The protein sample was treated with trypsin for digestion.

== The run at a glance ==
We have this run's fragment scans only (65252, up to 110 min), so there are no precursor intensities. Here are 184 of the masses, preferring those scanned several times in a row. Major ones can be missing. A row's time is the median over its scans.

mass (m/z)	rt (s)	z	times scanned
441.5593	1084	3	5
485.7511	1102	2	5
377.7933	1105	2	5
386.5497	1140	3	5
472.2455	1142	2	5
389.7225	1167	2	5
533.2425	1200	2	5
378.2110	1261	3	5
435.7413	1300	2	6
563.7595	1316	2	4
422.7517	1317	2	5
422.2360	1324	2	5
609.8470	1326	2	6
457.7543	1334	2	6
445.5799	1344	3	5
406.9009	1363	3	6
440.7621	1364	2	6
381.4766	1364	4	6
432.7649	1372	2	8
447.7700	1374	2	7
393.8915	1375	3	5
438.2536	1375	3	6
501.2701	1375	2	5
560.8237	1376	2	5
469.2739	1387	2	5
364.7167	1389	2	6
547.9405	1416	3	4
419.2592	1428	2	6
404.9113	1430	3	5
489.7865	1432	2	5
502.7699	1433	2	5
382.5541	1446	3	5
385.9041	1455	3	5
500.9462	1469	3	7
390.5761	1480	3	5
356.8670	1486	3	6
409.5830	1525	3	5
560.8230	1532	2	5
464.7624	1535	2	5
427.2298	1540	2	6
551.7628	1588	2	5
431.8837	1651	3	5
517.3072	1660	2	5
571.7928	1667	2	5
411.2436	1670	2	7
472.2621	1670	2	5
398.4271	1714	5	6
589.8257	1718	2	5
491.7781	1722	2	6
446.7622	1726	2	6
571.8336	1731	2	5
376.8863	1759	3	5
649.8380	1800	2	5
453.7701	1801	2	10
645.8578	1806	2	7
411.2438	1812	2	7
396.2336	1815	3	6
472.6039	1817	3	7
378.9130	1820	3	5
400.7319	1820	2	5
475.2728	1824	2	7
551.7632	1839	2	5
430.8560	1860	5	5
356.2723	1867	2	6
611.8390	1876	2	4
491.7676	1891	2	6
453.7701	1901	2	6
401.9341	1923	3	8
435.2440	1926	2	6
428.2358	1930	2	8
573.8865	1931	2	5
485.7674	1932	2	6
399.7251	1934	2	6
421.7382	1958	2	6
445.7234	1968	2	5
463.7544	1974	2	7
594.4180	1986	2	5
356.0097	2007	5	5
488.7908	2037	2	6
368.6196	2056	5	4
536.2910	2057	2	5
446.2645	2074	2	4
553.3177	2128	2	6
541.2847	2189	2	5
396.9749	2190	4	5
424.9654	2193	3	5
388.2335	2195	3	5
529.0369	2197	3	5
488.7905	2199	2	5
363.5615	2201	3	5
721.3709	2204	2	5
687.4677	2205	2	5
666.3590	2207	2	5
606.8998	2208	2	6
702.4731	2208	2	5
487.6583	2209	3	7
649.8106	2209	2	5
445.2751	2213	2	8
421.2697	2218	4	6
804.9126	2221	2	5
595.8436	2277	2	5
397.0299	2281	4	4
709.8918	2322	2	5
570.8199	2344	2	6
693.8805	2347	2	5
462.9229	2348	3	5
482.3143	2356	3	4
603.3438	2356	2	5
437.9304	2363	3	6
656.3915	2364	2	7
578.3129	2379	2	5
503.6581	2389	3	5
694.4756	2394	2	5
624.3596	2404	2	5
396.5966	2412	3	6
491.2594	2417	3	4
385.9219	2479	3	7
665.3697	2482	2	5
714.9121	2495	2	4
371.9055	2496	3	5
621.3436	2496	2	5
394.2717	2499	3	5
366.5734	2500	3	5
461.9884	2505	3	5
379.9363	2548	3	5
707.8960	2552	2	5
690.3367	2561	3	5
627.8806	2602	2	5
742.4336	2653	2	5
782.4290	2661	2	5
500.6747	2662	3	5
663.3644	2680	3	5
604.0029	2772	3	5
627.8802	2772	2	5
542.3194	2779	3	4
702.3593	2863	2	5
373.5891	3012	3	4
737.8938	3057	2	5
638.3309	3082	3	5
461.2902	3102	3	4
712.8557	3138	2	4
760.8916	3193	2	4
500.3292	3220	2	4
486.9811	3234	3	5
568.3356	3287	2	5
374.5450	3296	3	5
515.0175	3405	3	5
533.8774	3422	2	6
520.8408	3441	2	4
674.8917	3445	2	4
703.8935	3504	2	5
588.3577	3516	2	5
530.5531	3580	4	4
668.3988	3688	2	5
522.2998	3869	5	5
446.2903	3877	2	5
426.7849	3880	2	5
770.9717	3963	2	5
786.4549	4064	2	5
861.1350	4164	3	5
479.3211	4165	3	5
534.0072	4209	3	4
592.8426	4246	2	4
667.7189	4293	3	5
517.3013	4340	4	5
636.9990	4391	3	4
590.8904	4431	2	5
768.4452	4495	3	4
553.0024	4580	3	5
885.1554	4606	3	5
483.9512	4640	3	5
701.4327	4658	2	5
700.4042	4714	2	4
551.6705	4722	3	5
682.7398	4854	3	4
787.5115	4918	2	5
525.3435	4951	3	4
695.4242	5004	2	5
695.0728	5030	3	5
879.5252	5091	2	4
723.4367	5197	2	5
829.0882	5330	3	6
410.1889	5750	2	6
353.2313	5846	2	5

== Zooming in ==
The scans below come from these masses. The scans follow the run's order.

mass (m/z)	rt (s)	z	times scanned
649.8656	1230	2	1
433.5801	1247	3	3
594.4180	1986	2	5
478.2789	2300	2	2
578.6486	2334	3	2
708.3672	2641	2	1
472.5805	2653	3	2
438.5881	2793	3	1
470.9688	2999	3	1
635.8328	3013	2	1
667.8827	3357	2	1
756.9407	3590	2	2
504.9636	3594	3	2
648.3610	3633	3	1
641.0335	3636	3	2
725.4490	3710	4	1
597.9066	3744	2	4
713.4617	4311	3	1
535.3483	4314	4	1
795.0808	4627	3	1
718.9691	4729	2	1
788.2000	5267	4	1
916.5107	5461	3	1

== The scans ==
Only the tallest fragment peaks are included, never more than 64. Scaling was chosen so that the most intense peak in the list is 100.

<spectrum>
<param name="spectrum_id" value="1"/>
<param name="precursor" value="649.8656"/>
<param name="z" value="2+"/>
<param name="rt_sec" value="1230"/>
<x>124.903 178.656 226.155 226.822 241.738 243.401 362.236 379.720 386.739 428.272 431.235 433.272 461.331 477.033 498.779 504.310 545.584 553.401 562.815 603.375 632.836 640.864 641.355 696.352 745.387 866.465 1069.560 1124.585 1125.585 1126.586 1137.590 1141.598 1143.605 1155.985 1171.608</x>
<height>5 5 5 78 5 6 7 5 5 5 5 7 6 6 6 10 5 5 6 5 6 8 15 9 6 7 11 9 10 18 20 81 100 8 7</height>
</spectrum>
Peak identities:
m/z 362.236: b1
m/z 431.235: y3
m/z 433.272: b2
m/z 498.779: b8++
m/z 504.310: b3
m/z 562.815: b9++
m/z 603.375: b4
m/z 640.864: precursor-H2O++
m/z 641.355: precursor-NH3++
m/z 696.352: y6
m/z 866.465: y8
Suggested sequence: (tmtpro)-GAAVGHAQQR (99%)

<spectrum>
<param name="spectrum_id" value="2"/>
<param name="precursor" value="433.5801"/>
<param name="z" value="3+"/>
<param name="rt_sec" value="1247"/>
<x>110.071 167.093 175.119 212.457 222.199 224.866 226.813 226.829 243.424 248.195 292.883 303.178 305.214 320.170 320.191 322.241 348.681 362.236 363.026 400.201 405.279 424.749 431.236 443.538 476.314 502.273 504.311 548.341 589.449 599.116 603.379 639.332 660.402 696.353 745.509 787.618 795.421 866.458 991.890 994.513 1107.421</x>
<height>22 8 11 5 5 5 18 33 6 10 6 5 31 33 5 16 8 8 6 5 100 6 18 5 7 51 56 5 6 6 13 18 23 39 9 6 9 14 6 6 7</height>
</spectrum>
Same neutral mass as scan 1, at another charge and at about the same time. Shared peaks include scan 1's b1, b3, b4, y3, y6 and y8.
Peak identities:
m/z 110.071: immonium H
m/z 175.119: y1
m/z 303.178: y2
m/z 305.214: intact tag
m/z 320.170: y5++
m/z 348.681: y6++
m/z 362.236: b1
m/z 405.279: a2
m/z 431.236: y3
m/z 476.314: a3
m/z 502.273: y4
m/z 504.311: b3
m/z 603.379: b4
m/z 639.332: y5
m/z 660.402: b5
m/z 696.353: y6
m/z 795.421: y7
m/z 866.458: y8
Suggested sequence: (tmtpro)-GAAVGHAQQR (99%)

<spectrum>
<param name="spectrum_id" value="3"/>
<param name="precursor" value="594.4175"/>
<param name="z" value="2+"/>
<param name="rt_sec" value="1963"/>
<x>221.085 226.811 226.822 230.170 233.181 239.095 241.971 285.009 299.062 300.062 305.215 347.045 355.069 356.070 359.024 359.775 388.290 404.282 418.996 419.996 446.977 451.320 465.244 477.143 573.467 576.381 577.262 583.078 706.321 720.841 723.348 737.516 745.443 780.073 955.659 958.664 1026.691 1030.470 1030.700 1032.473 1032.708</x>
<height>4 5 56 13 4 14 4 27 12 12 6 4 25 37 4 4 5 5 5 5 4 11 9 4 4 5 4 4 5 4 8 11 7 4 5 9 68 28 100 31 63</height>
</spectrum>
Peak identities: no assignments
Suggested sequence: unassigned

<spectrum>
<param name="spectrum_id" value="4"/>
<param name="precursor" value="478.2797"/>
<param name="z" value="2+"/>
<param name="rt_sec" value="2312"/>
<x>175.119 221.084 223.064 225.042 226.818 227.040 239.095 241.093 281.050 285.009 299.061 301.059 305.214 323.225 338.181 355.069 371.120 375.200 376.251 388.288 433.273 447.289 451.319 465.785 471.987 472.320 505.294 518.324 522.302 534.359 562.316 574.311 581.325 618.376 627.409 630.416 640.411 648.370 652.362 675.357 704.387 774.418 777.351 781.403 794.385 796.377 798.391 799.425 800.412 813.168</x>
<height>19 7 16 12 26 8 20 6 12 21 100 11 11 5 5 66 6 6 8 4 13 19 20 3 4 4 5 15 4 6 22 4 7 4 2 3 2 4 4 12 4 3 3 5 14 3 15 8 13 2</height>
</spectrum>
Peak identities: no assignments
Suggested sequence: not identified

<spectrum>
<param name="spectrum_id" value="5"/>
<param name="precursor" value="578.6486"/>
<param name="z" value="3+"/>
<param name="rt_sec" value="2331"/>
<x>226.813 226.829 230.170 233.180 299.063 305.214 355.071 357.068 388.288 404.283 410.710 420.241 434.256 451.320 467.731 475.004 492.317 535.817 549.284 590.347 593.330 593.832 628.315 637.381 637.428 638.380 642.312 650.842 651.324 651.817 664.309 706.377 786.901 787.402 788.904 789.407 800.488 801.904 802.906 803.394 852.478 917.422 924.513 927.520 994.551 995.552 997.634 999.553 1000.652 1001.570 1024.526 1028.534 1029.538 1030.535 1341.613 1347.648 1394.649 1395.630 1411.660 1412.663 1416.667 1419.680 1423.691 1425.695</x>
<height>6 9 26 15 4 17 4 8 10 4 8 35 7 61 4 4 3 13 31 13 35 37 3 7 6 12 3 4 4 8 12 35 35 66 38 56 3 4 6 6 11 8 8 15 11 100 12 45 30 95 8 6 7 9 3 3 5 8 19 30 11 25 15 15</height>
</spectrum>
Peak identities:
m/z 305.214: intact tag
m/z 410.710: b4++
m/z 434.256: b1
m/z 451.320: y1
m/z 467.731: b5++
m/z 535.817: y6++
m/z 549.284: b2
m/z 593.330: y7++
m/z 593.832: y7++ iso1
m/z 642.312: b8++
m/z 650.842: y8++
m/z 664.309: b3
m/z 800.488: y4
m/z 917.422: b5-NH3
Suggested sequence: (tmtpro)-EDDRNYSVK(tmtpro) (99%)

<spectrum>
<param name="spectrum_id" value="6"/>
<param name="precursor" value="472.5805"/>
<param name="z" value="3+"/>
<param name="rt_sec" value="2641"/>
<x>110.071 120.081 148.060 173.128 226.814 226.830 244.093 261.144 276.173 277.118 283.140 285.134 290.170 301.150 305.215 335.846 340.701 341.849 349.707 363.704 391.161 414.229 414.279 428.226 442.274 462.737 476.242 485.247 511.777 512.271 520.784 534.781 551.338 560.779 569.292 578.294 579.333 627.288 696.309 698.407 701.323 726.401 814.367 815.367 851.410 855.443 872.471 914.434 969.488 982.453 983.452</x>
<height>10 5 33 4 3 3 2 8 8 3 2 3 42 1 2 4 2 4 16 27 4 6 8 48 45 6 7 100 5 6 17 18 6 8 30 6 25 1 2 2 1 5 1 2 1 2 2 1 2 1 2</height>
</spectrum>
Peak identities:
m/z 110.071: immonium H
m/z 120.081: immonium F
m/z 148.060: y1
m/z 244.093: EN internal
m/z 261.144: y2
m/z 277.118: FE internal
m/z 283.140: NVS-H2O internal
m/z 285.134: HF internal
m/z 290.170: b2++
m/z 301.150: NVS internal
m/z 305.215: intact tag
m/z 363.704: b3++
m/z 391.161: FEN internal
m/z 414.279: a1
m/z 428.226: b4++
m/z 442.274: b1
m/z 476.242: b5-H2O++
m/z 485.247: b5++
m/z 534.781: b6++
m/z 551.338: a2
m/z 569.292: b7-H2O++
m/z 578.294: b7++
m/z 579.333: b2
m/z 698.407: a3
m/z 726.401: b3
m/z 855.443: b4
m/z 969.488: b5
Suggested sequence: (tmtpro)-HHFENVSIE (99%)

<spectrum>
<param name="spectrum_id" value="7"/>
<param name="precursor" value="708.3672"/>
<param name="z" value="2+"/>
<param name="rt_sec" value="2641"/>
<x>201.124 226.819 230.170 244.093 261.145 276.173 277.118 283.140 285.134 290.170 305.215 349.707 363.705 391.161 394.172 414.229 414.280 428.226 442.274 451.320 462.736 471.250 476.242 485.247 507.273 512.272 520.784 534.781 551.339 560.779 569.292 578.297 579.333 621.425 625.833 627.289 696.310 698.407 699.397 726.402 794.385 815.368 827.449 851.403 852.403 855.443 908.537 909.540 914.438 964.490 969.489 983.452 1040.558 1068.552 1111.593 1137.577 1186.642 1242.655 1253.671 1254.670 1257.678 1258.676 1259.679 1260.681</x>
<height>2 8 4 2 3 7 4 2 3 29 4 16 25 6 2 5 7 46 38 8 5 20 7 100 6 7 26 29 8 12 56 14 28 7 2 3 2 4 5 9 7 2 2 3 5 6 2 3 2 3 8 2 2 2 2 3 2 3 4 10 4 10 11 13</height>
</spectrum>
The same neutral mass as scan 6, in a different charge state and at about the same time. Recurring here: that scan's b3, b4, b4++, b5, b5++, b6++, b7++ and y2.
Peak identities:
m/z 201.124: SI internal
m/z 244.093: EN internal
m/z 261.145: y2
m/z 277.118: FE internal
m/z 285.134: HF internal
m/z 305.215: intact tag
m/z 391.161: FEN internal
m/z 414.280: a1
m/z 428.226: b4++
m/z 442.274: b1
m/z 476.242: b5-H2O++
m/z 485.247: b5++
m/z 534.781: b6++
m/z 551.339: a2
m/z 569.292: b7-H2O++
m/z 578.297: b7++
m/z 579.333: b2
m/z 625.833: b8-H2O++
m/z 698.407: a3
m/z 726.402: b3
m/z 827.449: a4
m/z 855.443: b4
m/z 969.489: b5
m/z 1040.558: a6
m/z 1068.552: b6
m/z 1137.577: b7-H2O
Suggested sequence: (tmtpro)-HHFENVSIE (98%)
Looks chimeric with: (tmtpro)-SDATDGIK(tmtpro) (2+, m/z 707.91): y1 451.320, b2 507.273, y3 621.425, b5 794.385, b6 851.403, y6 908.537, b7 964.490

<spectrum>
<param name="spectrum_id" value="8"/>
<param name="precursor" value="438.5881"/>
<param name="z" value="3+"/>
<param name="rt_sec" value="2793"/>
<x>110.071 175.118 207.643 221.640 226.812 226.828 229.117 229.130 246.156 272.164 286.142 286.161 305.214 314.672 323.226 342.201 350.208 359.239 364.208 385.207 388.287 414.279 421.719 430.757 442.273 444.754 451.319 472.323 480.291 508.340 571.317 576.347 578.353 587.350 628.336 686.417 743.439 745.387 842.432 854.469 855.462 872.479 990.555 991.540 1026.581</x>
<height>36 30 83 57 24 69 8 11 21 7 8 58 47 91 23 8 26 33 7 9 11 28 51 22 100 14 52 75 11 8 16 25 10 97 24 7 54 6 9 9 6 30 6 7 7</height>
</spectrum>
Peak identities:
m/z 110.071: immonium H
m/z 175.118: y1
m/z 221.640: b1++
m/z 229.117: DL internal
m/z 229.130: y2-NH3
m/z 246.156: y2
m/z 286.142: EGV internal
m/z 286.161: b2++
m/z 305.214: intact tag
m/z 314.672: b3++
m/z 342.201: DLI internal
m/z 359.239: y3
m/z 364.208: b4++
m/z 385.207: GVDL internal
m/z 414.279: a1
m/z 421.719: b5++
m/z 442.273: b1
m/z 472.323: y4
m/z 571.317: b2
m/z 587.350: y5
m/z 628.336: b3
m/z 686.417: y6
m/z 743.439: y7
m/z 842.432: b5
m/z 854.469: y8-H2O
m/z 855.462: y8-NH3
m/z 872.479: y8
Suggested sequence: (tmtpro)-HEGVDLIAR (99%)

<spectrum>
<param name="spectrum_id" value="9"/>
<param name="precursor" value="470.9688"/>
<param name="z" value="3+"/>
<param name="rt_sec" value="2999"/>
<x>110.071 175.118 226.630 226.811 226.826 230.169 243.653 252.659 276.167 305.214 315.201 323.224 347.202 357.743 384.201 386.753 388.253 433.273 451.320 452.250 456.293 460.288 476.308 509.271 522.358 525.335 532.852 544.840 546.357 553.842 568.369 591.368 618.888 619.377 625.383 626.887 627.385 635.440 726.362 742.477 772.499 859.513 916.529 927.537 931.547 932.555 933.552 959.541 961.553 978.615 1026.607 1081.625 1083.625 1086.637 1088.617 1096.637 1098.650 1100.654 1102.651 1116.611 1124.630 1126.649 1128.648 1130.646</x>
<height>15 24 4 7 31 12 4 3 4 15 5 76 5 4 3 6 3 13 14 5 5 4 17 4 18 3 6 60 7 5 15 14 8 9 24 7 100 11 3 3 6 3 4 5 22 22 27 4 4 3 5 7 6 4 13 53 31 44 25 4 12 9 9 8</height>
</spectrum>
Peak identities:
m/z 175.118: y1
m/z 276.167: y2
m/z 305.214: intact tag
m/z 347.202: y3
m/z 460.288: y4
m/z 476.308: b3++
m/z 532.852: b4++
m/z 568.369: b5++
m/z 618.888: b6++
Suggested sequence: (tmtpro)-K(tmtpro)VDLATR (90%)

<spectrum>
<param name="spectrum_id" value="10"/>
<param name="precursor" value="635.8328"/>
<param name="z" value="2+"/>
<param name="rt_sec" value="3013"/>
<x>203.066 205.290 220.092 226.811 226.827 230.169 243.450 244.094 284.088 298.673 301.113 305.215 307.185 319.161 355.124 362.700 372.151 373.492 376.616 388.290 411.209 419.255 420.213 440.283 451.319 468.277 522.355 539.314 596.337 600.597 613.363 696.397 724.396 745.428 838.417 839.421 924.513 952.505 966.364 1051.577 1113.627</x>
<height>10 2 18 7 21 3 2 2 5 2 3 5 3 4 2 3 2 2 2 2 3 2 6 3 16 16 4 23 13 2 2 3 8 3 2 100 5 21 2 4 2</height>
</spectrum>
Peak identities:
m/z 203.066: y2-NH3
m/z 220.092: y2
m/z 244.094: QD internal
m/z 301.113: GQD internal
m/z 305.215: intact tag
m/z 319.161: y3
m/z 372.151: AGQD internal
m/z 440.283: a1
m/z 468.277: b1
m/z 539.314: b2
m/z 596.337: b3
m/z 696.397: a4
m/z 724.396: b4
m/z 839.421: b5
m/z 924.513: a6
m/z 952.505: b6
m/z 1051.577: b7
Suggested sequence: (tmtpro)-YAGQDIVSN (99%)

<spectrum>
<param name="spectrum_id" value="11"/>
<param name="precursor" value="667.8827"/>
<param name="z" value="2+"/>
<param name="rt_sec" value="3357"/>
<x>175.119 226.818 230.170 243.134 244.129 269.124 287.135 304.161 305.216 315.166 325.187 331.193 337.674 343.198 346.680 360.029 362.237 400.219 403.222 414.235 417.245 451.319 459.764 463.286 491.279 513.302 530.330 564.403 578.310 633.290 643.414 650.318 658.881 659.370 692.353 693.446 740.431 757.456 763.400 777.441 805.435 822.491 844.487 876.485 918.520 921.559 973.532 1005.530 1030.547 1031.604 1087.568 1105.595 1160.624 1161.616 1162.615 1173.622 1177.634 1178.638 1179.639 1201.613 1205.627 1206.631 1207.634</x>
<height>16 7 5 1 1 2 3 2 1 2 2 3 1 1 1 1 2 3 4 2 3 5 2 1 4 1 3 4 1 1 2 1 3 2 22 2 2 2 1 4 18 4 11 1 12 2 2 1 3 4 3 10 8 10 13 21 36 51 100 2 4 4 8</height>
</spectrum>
Peak identities:
m/z 175.119: y1
m/z 287.135: y2-NH3
m/z 304.161: y2
m/z 305.216: intact tag
m/z 315.166: SNI internal
m/z 362.237: b1
m/z 400.219: y3-NH3
m/z 414.235: y7-NH3++
m/z 417.245: y3
m/z 463.286: a2
m/z 491.279: b2
m/z 513.302: y4-NH3
m/z 530.330: y4
m/z 578.310: b3
m/z 643.414: y5
m/z 658.881: precursor-H2O++
m/z 659.370: precursor-NH3++
m/z 692.353: b4
m/z 740.431: y6-NH3
m/z 757.456: y6
m/z 777.441: a5
m/z 805.435: b5
m/z 844.487: y7
m/z 918.520: b6
m/z 973.532: y8
m/z 1031.604: b7
Suggested sequence: (tmtpro)-GESNILLER (99%)

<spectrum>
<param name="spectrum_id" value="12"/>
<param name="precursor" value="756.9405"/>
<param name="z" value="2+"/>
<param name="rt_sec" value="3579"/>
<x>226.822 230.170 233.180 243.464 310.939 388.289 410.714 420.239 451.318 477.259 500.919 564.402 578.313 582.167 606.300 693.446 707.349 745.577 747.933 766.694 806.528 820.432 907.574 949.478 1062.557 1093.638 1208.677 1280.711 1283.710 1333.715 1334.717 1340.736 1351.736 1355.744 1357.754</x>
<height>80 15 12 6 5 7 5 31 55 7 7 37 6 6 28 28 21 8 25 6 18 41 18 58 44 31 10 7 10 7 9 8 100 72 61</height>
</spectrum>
Peak identities:
m/z 420.239: b1
m/z 451.318: y1
m/z 477.259: b2
m/z 564.402: y2
m/z 578.313: a3
m/z 606.300: b3
m/z 693.446: y3
m/z 707.349: b4
m/z 747.933: precursor-H2O++
m/z 806.528: y4
m/z 820.432: b5
m/z 907.574: y5
m/z 949.478: b6
m/z 1062.557: b7
m/z 1093.638: y7
Suggested sequence: (tmtpro)-N(deam)GETLELK(tmtpro) (99%)

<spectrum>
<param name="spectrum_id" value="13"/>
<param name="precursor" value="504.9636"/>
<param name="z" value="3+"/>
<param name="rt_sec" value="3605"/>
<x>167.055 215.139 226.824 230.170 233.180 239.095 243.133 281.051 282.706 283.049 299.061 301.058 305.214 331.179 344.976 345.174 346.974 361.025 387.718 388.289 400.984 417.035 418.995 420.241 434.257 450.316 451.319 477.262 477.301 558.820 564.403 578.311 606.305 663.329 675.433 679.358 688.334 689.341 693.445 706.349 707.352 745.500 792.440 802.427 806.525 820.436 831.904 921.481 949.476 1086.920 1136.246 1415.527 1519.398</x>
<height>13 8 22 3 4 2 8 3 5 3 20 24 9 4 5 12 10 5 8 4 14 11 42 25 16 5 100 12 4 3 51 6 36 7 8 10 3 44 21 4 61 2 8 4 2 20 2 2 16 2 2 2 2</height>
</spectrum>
Same neutral mass as scan 12, in a different charge state and at about the same time. Shared peaks include that scan's b3, b4, b5, b6, y1, y2, y3 and y4.
Peak identities:
m/z 215.139: TL internal
m/z 243.133: LE internal
m/z 282.706: y2++
m/z 305.214: intact tag
m/z 420.241: b1
m/z 451.319: y1
m/z 477.262: b2
m/z 564.403: y2
m/z 578.311: a3
m/z 606.305: b3
m/z 675.433: y3-H2O
m/z 679.358: a4
m/z 689.341: b4-H2O
m/z 693.445: y3
m/z 707.352: b4
m/z 792.440: a5
m/z 802.427: b5-H2O
m/z 806.525: y4
m/z 820.436: b5
m/z 921.481: a6
m/z 949.476: b6
Suggested sequence: (tmtpro)-N(deam)GETLELK(tmtpro) (99%)

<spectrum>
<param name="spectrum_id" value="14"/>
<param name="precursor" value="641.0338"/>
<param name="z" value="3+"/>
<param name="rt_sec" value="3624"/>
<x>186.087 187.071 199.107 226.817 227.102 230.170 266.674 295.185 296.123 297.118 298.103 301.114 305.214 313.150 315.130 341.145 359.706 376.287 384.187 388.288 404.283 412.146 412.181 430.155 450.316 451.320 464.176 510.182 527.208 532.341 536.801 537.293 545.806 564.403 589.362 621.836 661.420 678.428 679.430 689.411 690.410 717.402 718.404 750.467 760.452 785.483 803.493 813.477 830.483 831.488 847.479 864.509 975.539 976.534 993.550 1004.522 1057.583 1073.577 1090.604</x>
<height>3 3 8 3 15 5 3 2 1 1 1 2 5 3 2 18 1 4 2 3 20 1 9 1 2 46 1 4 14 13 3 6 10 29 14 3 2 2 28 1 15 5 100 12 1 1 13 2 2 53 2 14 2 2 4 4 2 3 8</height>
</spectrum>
Peak identities:
m/z 186.087: QG internal
m/z 187.071: GE internal
m/z 199.107: PE-CO internal
m/z 227.102: PE internal
m/z 297.118: QGE-H2O internal
m/z 301.114: NAD internal
m/z 305.214: intact tag
m/z 315.130: QGE internal
m/z 341.145: PEN internal
m/z 376.287: a1
m/z 404.283: b1
m/z 412.181: PENA internal
m/z 430.155: ENAD internal
m/z 451.320: y1
m/z 527.208: PENAD internal
m/z 532.341: b2
m/z 536.801: y7-H2O++
m/z 537.293: y7-NH3++
m/z 545.806: y7++
m/z 564.403: y2
m/z 589.362: b3
m/z 661.420: y3-H2O
m/z 679.430: y3
m/z 690.410: a4
m/z 718.404: b4
m/z 750.467: y4
m/z 803.493: a5
m/z 813.477: b5-H2O
m/z 831.488: b5
m/z 847.479: y5-NH3
m/z 864.509: y5
m/z 975.539: y6-H2O
m/z 976.534: y6-NH3
m/z 993.550: y6
m/z 1057.583: b7
m/z 1073.577: y7-NH3
m/z 1090.604: y7
Suggested sequence: (tmtpro)-VQGEIPENADLK(tmtpro) (99%)

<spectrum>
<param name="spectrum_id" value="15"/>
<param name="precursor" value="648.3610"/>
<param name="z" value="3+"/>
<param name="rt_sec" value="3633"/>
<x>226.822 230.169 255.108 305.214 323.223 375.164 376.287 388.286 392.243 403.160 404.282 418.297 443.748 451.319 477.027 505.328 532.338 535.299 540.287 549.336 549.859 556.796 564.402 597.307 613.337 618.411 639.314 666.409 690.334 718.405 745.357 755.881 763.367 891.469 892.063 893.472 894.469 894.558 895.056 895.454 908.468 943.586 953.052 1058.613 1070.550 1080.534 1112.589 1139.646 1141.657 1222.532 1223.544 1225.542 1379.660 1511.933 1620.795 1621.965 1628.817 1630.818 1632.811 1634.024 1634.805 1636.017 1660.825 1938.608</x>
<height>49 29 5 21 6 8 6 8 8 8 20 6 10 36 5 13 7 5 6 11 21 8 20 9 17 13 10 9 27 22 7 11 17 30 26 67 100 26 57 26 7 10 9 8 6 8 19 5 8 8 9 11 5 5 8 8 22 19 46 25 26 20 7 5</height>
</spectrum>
Peak identities:
m/z 305.214: intact tag
m/z 376.287: a1
m/z 404.282: b1
m/z 451.319: y1
m/z 532.338: b2
m/z 556.796: y7++
m/z 564.402: y2
m/z 613.337: y8++
m/z 718.405: b4
m/z 1112.589: y7
m/z 1379.660: b10
Suggested sequence: (tmtpro)-VQGEIPENADLK(tmtpro) with a sodium ion in place of a proton (+21.982 Da) (unlocalised) (40%)

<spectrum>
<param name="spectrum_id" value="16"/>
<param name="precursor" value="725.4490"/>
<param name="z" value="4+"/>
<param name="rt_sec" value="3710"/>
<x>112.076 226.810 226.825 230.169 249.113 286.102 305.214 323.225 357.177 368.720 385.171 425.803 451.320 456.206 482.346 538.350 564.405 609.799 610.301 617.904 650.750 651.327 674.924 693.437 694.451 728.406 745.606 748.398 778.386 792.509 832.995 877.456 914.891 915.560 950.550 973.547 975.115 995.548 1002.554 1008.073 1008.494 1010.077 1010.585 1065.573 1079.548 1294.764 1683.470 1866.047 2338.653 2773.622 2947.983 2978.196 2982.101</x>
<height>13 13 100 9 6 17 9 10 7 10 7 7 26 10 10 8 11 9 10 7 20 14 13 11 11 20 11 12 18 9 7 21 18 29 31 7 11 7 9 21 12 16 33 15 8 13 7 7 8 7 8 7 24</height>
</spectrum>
Peak identities:
m/z 305.214: intact tag
m/z 425.803: b2++
m/z 451.320: y1
m/z 482.346: b3++
m/z 538.350: y2
m/z 617.904: b6++
m/z 674.924: b7++
m/z 832.995: y10++
m/z 950.550: y6
m/z 975.115: b10++
Suggested sequence: (tmtpro)-K(tmtpro)LIAAENPAK(tmtpro)PLSDSK(tmtpro) (90%)

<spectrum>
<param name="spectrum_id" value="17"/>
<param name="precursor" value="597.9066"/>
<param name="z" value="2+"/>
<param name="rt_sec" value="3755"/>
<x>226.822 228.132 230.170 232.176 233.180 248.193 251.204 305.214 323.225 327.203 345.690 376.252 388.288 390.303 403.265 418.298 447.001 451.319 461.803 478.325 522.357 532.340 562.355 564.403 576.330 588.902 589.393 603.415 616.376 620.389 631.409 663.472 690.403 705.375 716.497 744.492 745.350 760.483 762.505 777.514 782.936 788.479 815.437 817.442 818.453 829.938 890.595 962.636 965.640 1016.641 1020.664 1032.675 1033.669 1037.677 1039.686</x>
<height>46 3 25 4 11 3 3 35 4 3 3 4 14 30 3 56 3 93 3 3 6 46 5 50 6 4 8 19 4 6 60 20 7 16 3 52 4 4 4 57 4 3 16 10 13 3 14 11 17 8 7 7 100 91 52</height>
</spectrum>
Peak identities: no assignments
Suggested sequence: unidentified

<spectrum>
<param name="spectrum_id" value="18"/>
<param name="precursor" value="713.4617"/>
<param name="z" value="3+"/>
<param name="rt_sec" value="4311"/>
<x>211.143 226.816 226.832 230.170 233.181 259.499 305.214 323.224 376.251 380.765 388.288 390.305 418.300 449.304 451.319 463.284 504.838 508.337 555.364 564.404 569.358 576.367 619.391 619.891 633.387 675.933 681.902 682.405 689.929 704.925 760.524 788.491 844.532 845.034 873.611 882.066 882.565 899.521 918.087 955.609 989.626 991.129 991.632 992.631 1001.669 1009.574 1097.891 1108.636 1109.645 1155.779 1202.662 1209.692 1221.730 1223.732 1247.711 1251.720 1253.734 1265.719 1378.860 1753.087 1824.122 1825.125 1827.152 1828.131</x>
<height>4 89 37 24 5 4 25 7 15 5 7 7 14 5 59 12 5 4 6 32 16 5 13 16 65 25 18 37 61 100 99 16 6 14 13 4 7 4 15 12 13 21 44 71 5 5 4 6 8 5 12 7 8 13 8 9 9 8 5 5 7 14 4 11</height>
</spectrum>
Peak identities:
m/z 305.214: intact tag
m/z 376.251: b1
m/z 380.765: y4++
m/z 451.319: y1
m/z 463.284: b2
m/z 504.838: b4++
m/z 564.404: y2
m/z 569.358: b5++
m/z 576.367: b3
m/z 633.387: b6++
m/z 689.929: b7++
m/z 760.524: y4
m/z 844.532: b10++
m/z 873.611: y5
m/z 882.066: y10++
m/z 882.565: y10++ iso1
m/z 991.632: b4-NH3
m/z 1001.669: y6
m/z 1378.860: b7
Suggested sequence: (tmtpro)-ASIK(tmtpro)EQLPVLK(tmtpro) (99%)

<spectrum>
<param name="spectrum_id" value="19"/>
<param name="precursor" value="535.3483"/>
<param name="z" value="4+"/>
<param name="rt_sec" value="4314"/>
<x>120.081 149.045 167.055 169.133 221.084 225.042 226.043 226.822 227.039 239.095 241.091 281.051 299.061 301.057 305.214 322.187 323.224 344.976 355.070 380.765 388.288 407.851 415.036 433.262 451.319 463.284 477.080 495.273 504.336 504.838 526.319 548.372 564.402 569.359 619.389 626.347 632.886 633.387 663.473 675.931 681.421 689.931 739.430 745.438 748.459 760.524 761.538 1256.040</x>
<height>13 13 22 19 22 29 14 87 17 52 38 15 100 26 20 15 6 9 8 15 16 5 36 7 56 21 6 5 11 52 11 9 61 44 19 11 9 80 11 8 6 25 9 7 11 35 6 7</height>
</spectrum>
Same neutral mass as scan 18, in a different charge state and at about the same time. The peaks in common include that scan's b4++, b5++, b6++, b7++, y1, y2, y4 and y4++.
Peak identities:
m/z 305.214: intact tag
m/z 380.765: y4++
m/z 451.319: y1
m/z 463.284: b2
m/z 504.838: b4++
m/z 548.372: a3
m/z 564.402: y2
m/z 569.359: b5++
m/z 633.387: b6++
m/z 663.473: y3
m/z 681.421: b7-NH3++
m/z 689.931: b7++
m/z 760.524: y4
Suggested sequence: (tmtpro)-ASIK(tmtpro)EQLPVLK(tmtpro) (99%)

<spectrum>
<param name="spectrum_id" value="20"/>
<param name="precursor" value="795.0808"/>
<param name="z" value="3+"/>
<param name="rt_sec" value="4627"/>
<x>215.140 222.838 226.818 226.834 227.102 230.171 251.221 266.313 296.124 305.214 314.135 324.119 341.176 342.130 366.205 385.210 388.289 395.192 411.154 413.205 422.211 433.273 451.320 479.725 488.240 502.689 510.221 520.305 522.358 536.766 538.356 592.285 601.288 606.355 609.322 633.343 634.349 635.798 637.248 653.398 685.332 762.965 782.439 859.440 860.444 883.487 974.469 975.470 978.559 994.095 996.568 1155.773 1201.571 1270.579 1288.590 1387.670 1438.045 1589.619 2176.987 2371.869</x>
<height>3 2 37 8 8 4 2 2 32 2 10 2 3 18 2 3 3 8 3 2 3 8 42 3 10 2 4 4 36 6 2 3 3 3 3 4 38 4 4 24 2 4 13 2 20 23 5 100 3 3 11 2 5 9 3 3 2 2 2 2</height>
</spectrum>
Peak identities:
m/z 215.140: LT internal
m/z 227.102: PE internal
m/z 296.124: PES-H2O internal
m/z 305.214: intact tag
m/z 314.135: PES internal
m/z 324.119: PED-H2O internal
m/z 342.130: PED internal
m/z 413.205: PESV internal
m/z 433.273: b1
m/z 451.320: y1
m/z 520.305: b2
m/z 522.358: y2
m/z 606.355: a3
m/z 634.349: b3
m/z 653.398: y3
m/z 782.439: y4
m/z 860.444: b5
m/z 883.487: y5
m/z 975.470: b6
m/z 978.559: y6-H2O
m/z 996.568: y6
m/z 1201.571: b8
m/z 1270.579: b9-H2O
m/z 1288.590: b9
m/z 1387.670: b10
Suggested sequence: (tmtpro)-QSNPEDPESVLTEMAK(tmtpro) (99%)

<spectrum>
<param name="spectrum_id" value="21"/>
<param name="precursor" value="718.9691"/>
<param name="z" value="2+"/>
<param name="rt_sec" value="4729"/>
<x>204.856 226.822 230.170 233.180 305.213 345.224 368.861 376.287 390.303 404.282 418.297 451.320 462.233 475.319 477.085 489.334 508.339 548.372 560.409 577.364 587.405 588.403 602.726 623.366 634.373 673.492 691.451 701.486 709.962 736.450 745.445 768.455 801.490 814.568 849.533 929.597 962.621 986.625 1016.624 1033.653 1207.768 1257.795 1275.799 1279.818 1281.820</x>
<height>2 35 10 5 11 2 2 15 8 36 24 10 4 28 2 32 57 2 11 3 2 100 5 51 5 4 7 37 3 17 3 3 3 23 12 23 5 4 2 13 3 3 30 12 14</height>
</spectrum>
Peak identities:
m/z 305.213: intact tag
m/z 451.320: y1
m/z 475.319: b1
m/z 508.339: y2
m/z 560.409: a2
m/z 588.403: b2
m/z 623.366: y3
m/z 673.492: a3
m/z 701.486: b3
m/z 709.962: precursor-H2O++
m/z 736.450: y4
m/z 814.568: b4
m/z 849.533: y5
m/z 929.597: b5
m/z 962.621: y6
m/z 986.625: b6
Suggested sequence: (ac)-K(tmtpro)LIIDGK(tmtpro) (55%) / (ac)-K(tmtpro)LIIGDK(tmtpro) (20%)
Two adjacent residues could be the other way round.

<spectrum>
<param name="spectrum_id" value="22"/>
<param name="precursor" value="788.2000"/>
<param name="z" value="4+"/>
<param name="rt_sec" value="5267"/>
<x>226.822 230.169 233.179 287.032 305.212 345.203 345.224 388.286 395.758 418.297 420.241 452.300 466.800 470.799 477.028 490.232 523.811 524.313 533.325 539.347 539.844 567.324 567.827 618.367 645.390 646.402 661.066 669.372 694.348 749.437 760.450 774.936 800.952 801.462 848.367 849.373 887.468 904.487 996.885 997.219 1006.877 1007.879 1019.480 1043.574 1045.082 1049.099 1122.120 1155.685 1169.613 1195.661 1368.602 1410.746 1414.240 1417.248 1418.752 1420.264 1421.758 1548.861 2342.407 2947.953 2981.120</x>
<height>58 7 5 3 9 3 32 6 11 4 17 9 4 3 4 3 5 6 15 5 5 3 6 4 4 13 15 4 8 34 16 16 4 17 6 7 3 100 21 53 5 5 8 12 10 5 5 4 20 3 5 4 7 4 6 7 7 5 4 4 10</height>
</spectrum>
Peak identities:
m/z 305.212: intact tag
m/z 345.224: y3
m/z 420.241: b1
m/z 533.325: b2
m/z 645.390: DK(tmtpro)P internal
m/z 646.402: b3
m/z 661.066: y12+++
m/z 694.348: y6
m/z 749.437: b11+++
m/z 760.450: b4
m/z 774.936: y11++
m/z 801.462: b8++
m/z 887.468: y8-NH3
m/z 904.487: y8
m/z 1169.613: b7
m/z 1195.661: y15++
m/z 1548.861: y11
Suggested sequence: (tmtpro)-DLLNFFDK(tmtpro)PK(tmtpro)DPLSFDAVR (99%)

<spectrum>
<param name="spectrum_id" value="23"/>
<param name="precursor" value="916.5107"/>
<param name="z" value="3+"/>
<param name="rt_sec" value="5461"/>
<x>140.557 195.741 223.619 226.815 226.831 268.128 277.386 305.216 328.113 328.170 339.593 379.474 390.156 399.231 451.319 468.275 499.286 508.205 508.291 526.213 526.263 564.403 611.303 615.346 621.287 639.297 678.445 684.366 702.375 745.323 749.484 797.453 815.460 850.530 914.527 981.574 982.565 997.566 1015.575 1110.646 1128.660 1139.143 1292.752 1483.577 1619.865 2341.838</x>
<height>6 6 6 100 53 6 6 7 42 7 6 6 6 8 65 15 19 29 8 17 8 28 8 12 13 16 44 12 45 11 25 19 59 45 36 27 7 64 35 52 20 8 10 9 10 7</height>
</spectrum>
Peak identities:
m/z 305.216: intact tag
m/z 328.113: PDD internal
m/z 451.319: y1
m/z 468.275: b1
m/z 526.213: PDDPT internal
m/z 564.403: y2
m/z 615.346: b2
m/z 639.297: PDDPTL internal
m/z 678.445: y3
m/z 684.366: b3-H2O
m/z 702.375: b3
m/z 749.484: y4
m/z 797.453: b4-H2O
m/z 815.460: b4
m/z 850.530: y5
m/z 914.527: b5
m/z 981.574: y6
m/z 997.566: b6-H2O
m/z 1015.575: b6
m/z 1110.646: b7-H2O
m/z 1128.660: b7
m/z 1292.752: y9
m/z 1619.865: y12
Suggested sequence: (tmtpro)-YFSIVTIPDDPTLMTANLK(tmtpro) (99%)

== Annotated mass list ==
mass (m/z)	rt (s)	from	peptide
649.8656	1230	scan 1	(tmtpro)-GAAVGHAQQR
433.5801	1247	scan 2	(tmtpro)-GAAVGHAQQR
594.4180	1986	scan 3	unassigned
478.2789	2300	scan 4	unassigned
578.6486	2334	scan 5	(tmtpro)-EDDRNYSVK(tmtpro)
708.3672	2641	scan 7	(tmtpro)-HHFENVSIE
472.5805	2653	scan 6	(tmtpro)-HHFENVSIE
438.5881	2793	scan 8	(tmtpro)-HEGVDLIAR
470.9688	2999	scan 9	(tmtpro)-K(tmtpro)VDLATR
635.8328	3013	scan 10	(tmtpro)-YAGQDIVSN
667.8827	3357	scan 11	(tmtpro)-GESNILLER
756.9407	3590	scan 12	(tmtpro)-N(deam)GETLELK(tmtpro)
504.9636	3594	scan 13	(tmtpro)-N(deam)GETLELK(tmtpro)
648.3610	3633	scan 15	(tmtpro)-VQGEIPENADLK(tmtpro) with a sodium ion in place of a proton (+21.982 Da) (unlocalised) (only a guess)
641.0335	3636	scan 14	(tmtpro)-VQGEIPENADLK(tmtpro)
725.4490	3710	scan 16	(tmtpro)-K(tmtpro)LIAAENPAK(tmtpro)PLSDSK(tmtpro)
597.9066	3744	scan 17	unassigned
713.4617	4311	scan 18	(tmtpro)-ASIK(tmtpro)EQLPVLK(tmtpro)
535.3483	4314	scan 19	(tmtpro)-ASIK(tmtpro)EQLPVLK(tmtpro)
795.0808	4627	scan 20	(tmtpro)-QSNPEDPESVLTEMAK(tmtpro)
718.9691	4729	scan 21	(ac)-K(tmtpro)LIIDGK(tmtpro) (uncertain)
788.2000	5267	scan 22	(tmtpro)-DLLNFFDK(tmtpro)PK(tmtpro)DPLSFDAVR
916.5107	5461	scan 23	(tmtpro)-YFSIVTIPDDPTLMTANLK(tmtpro)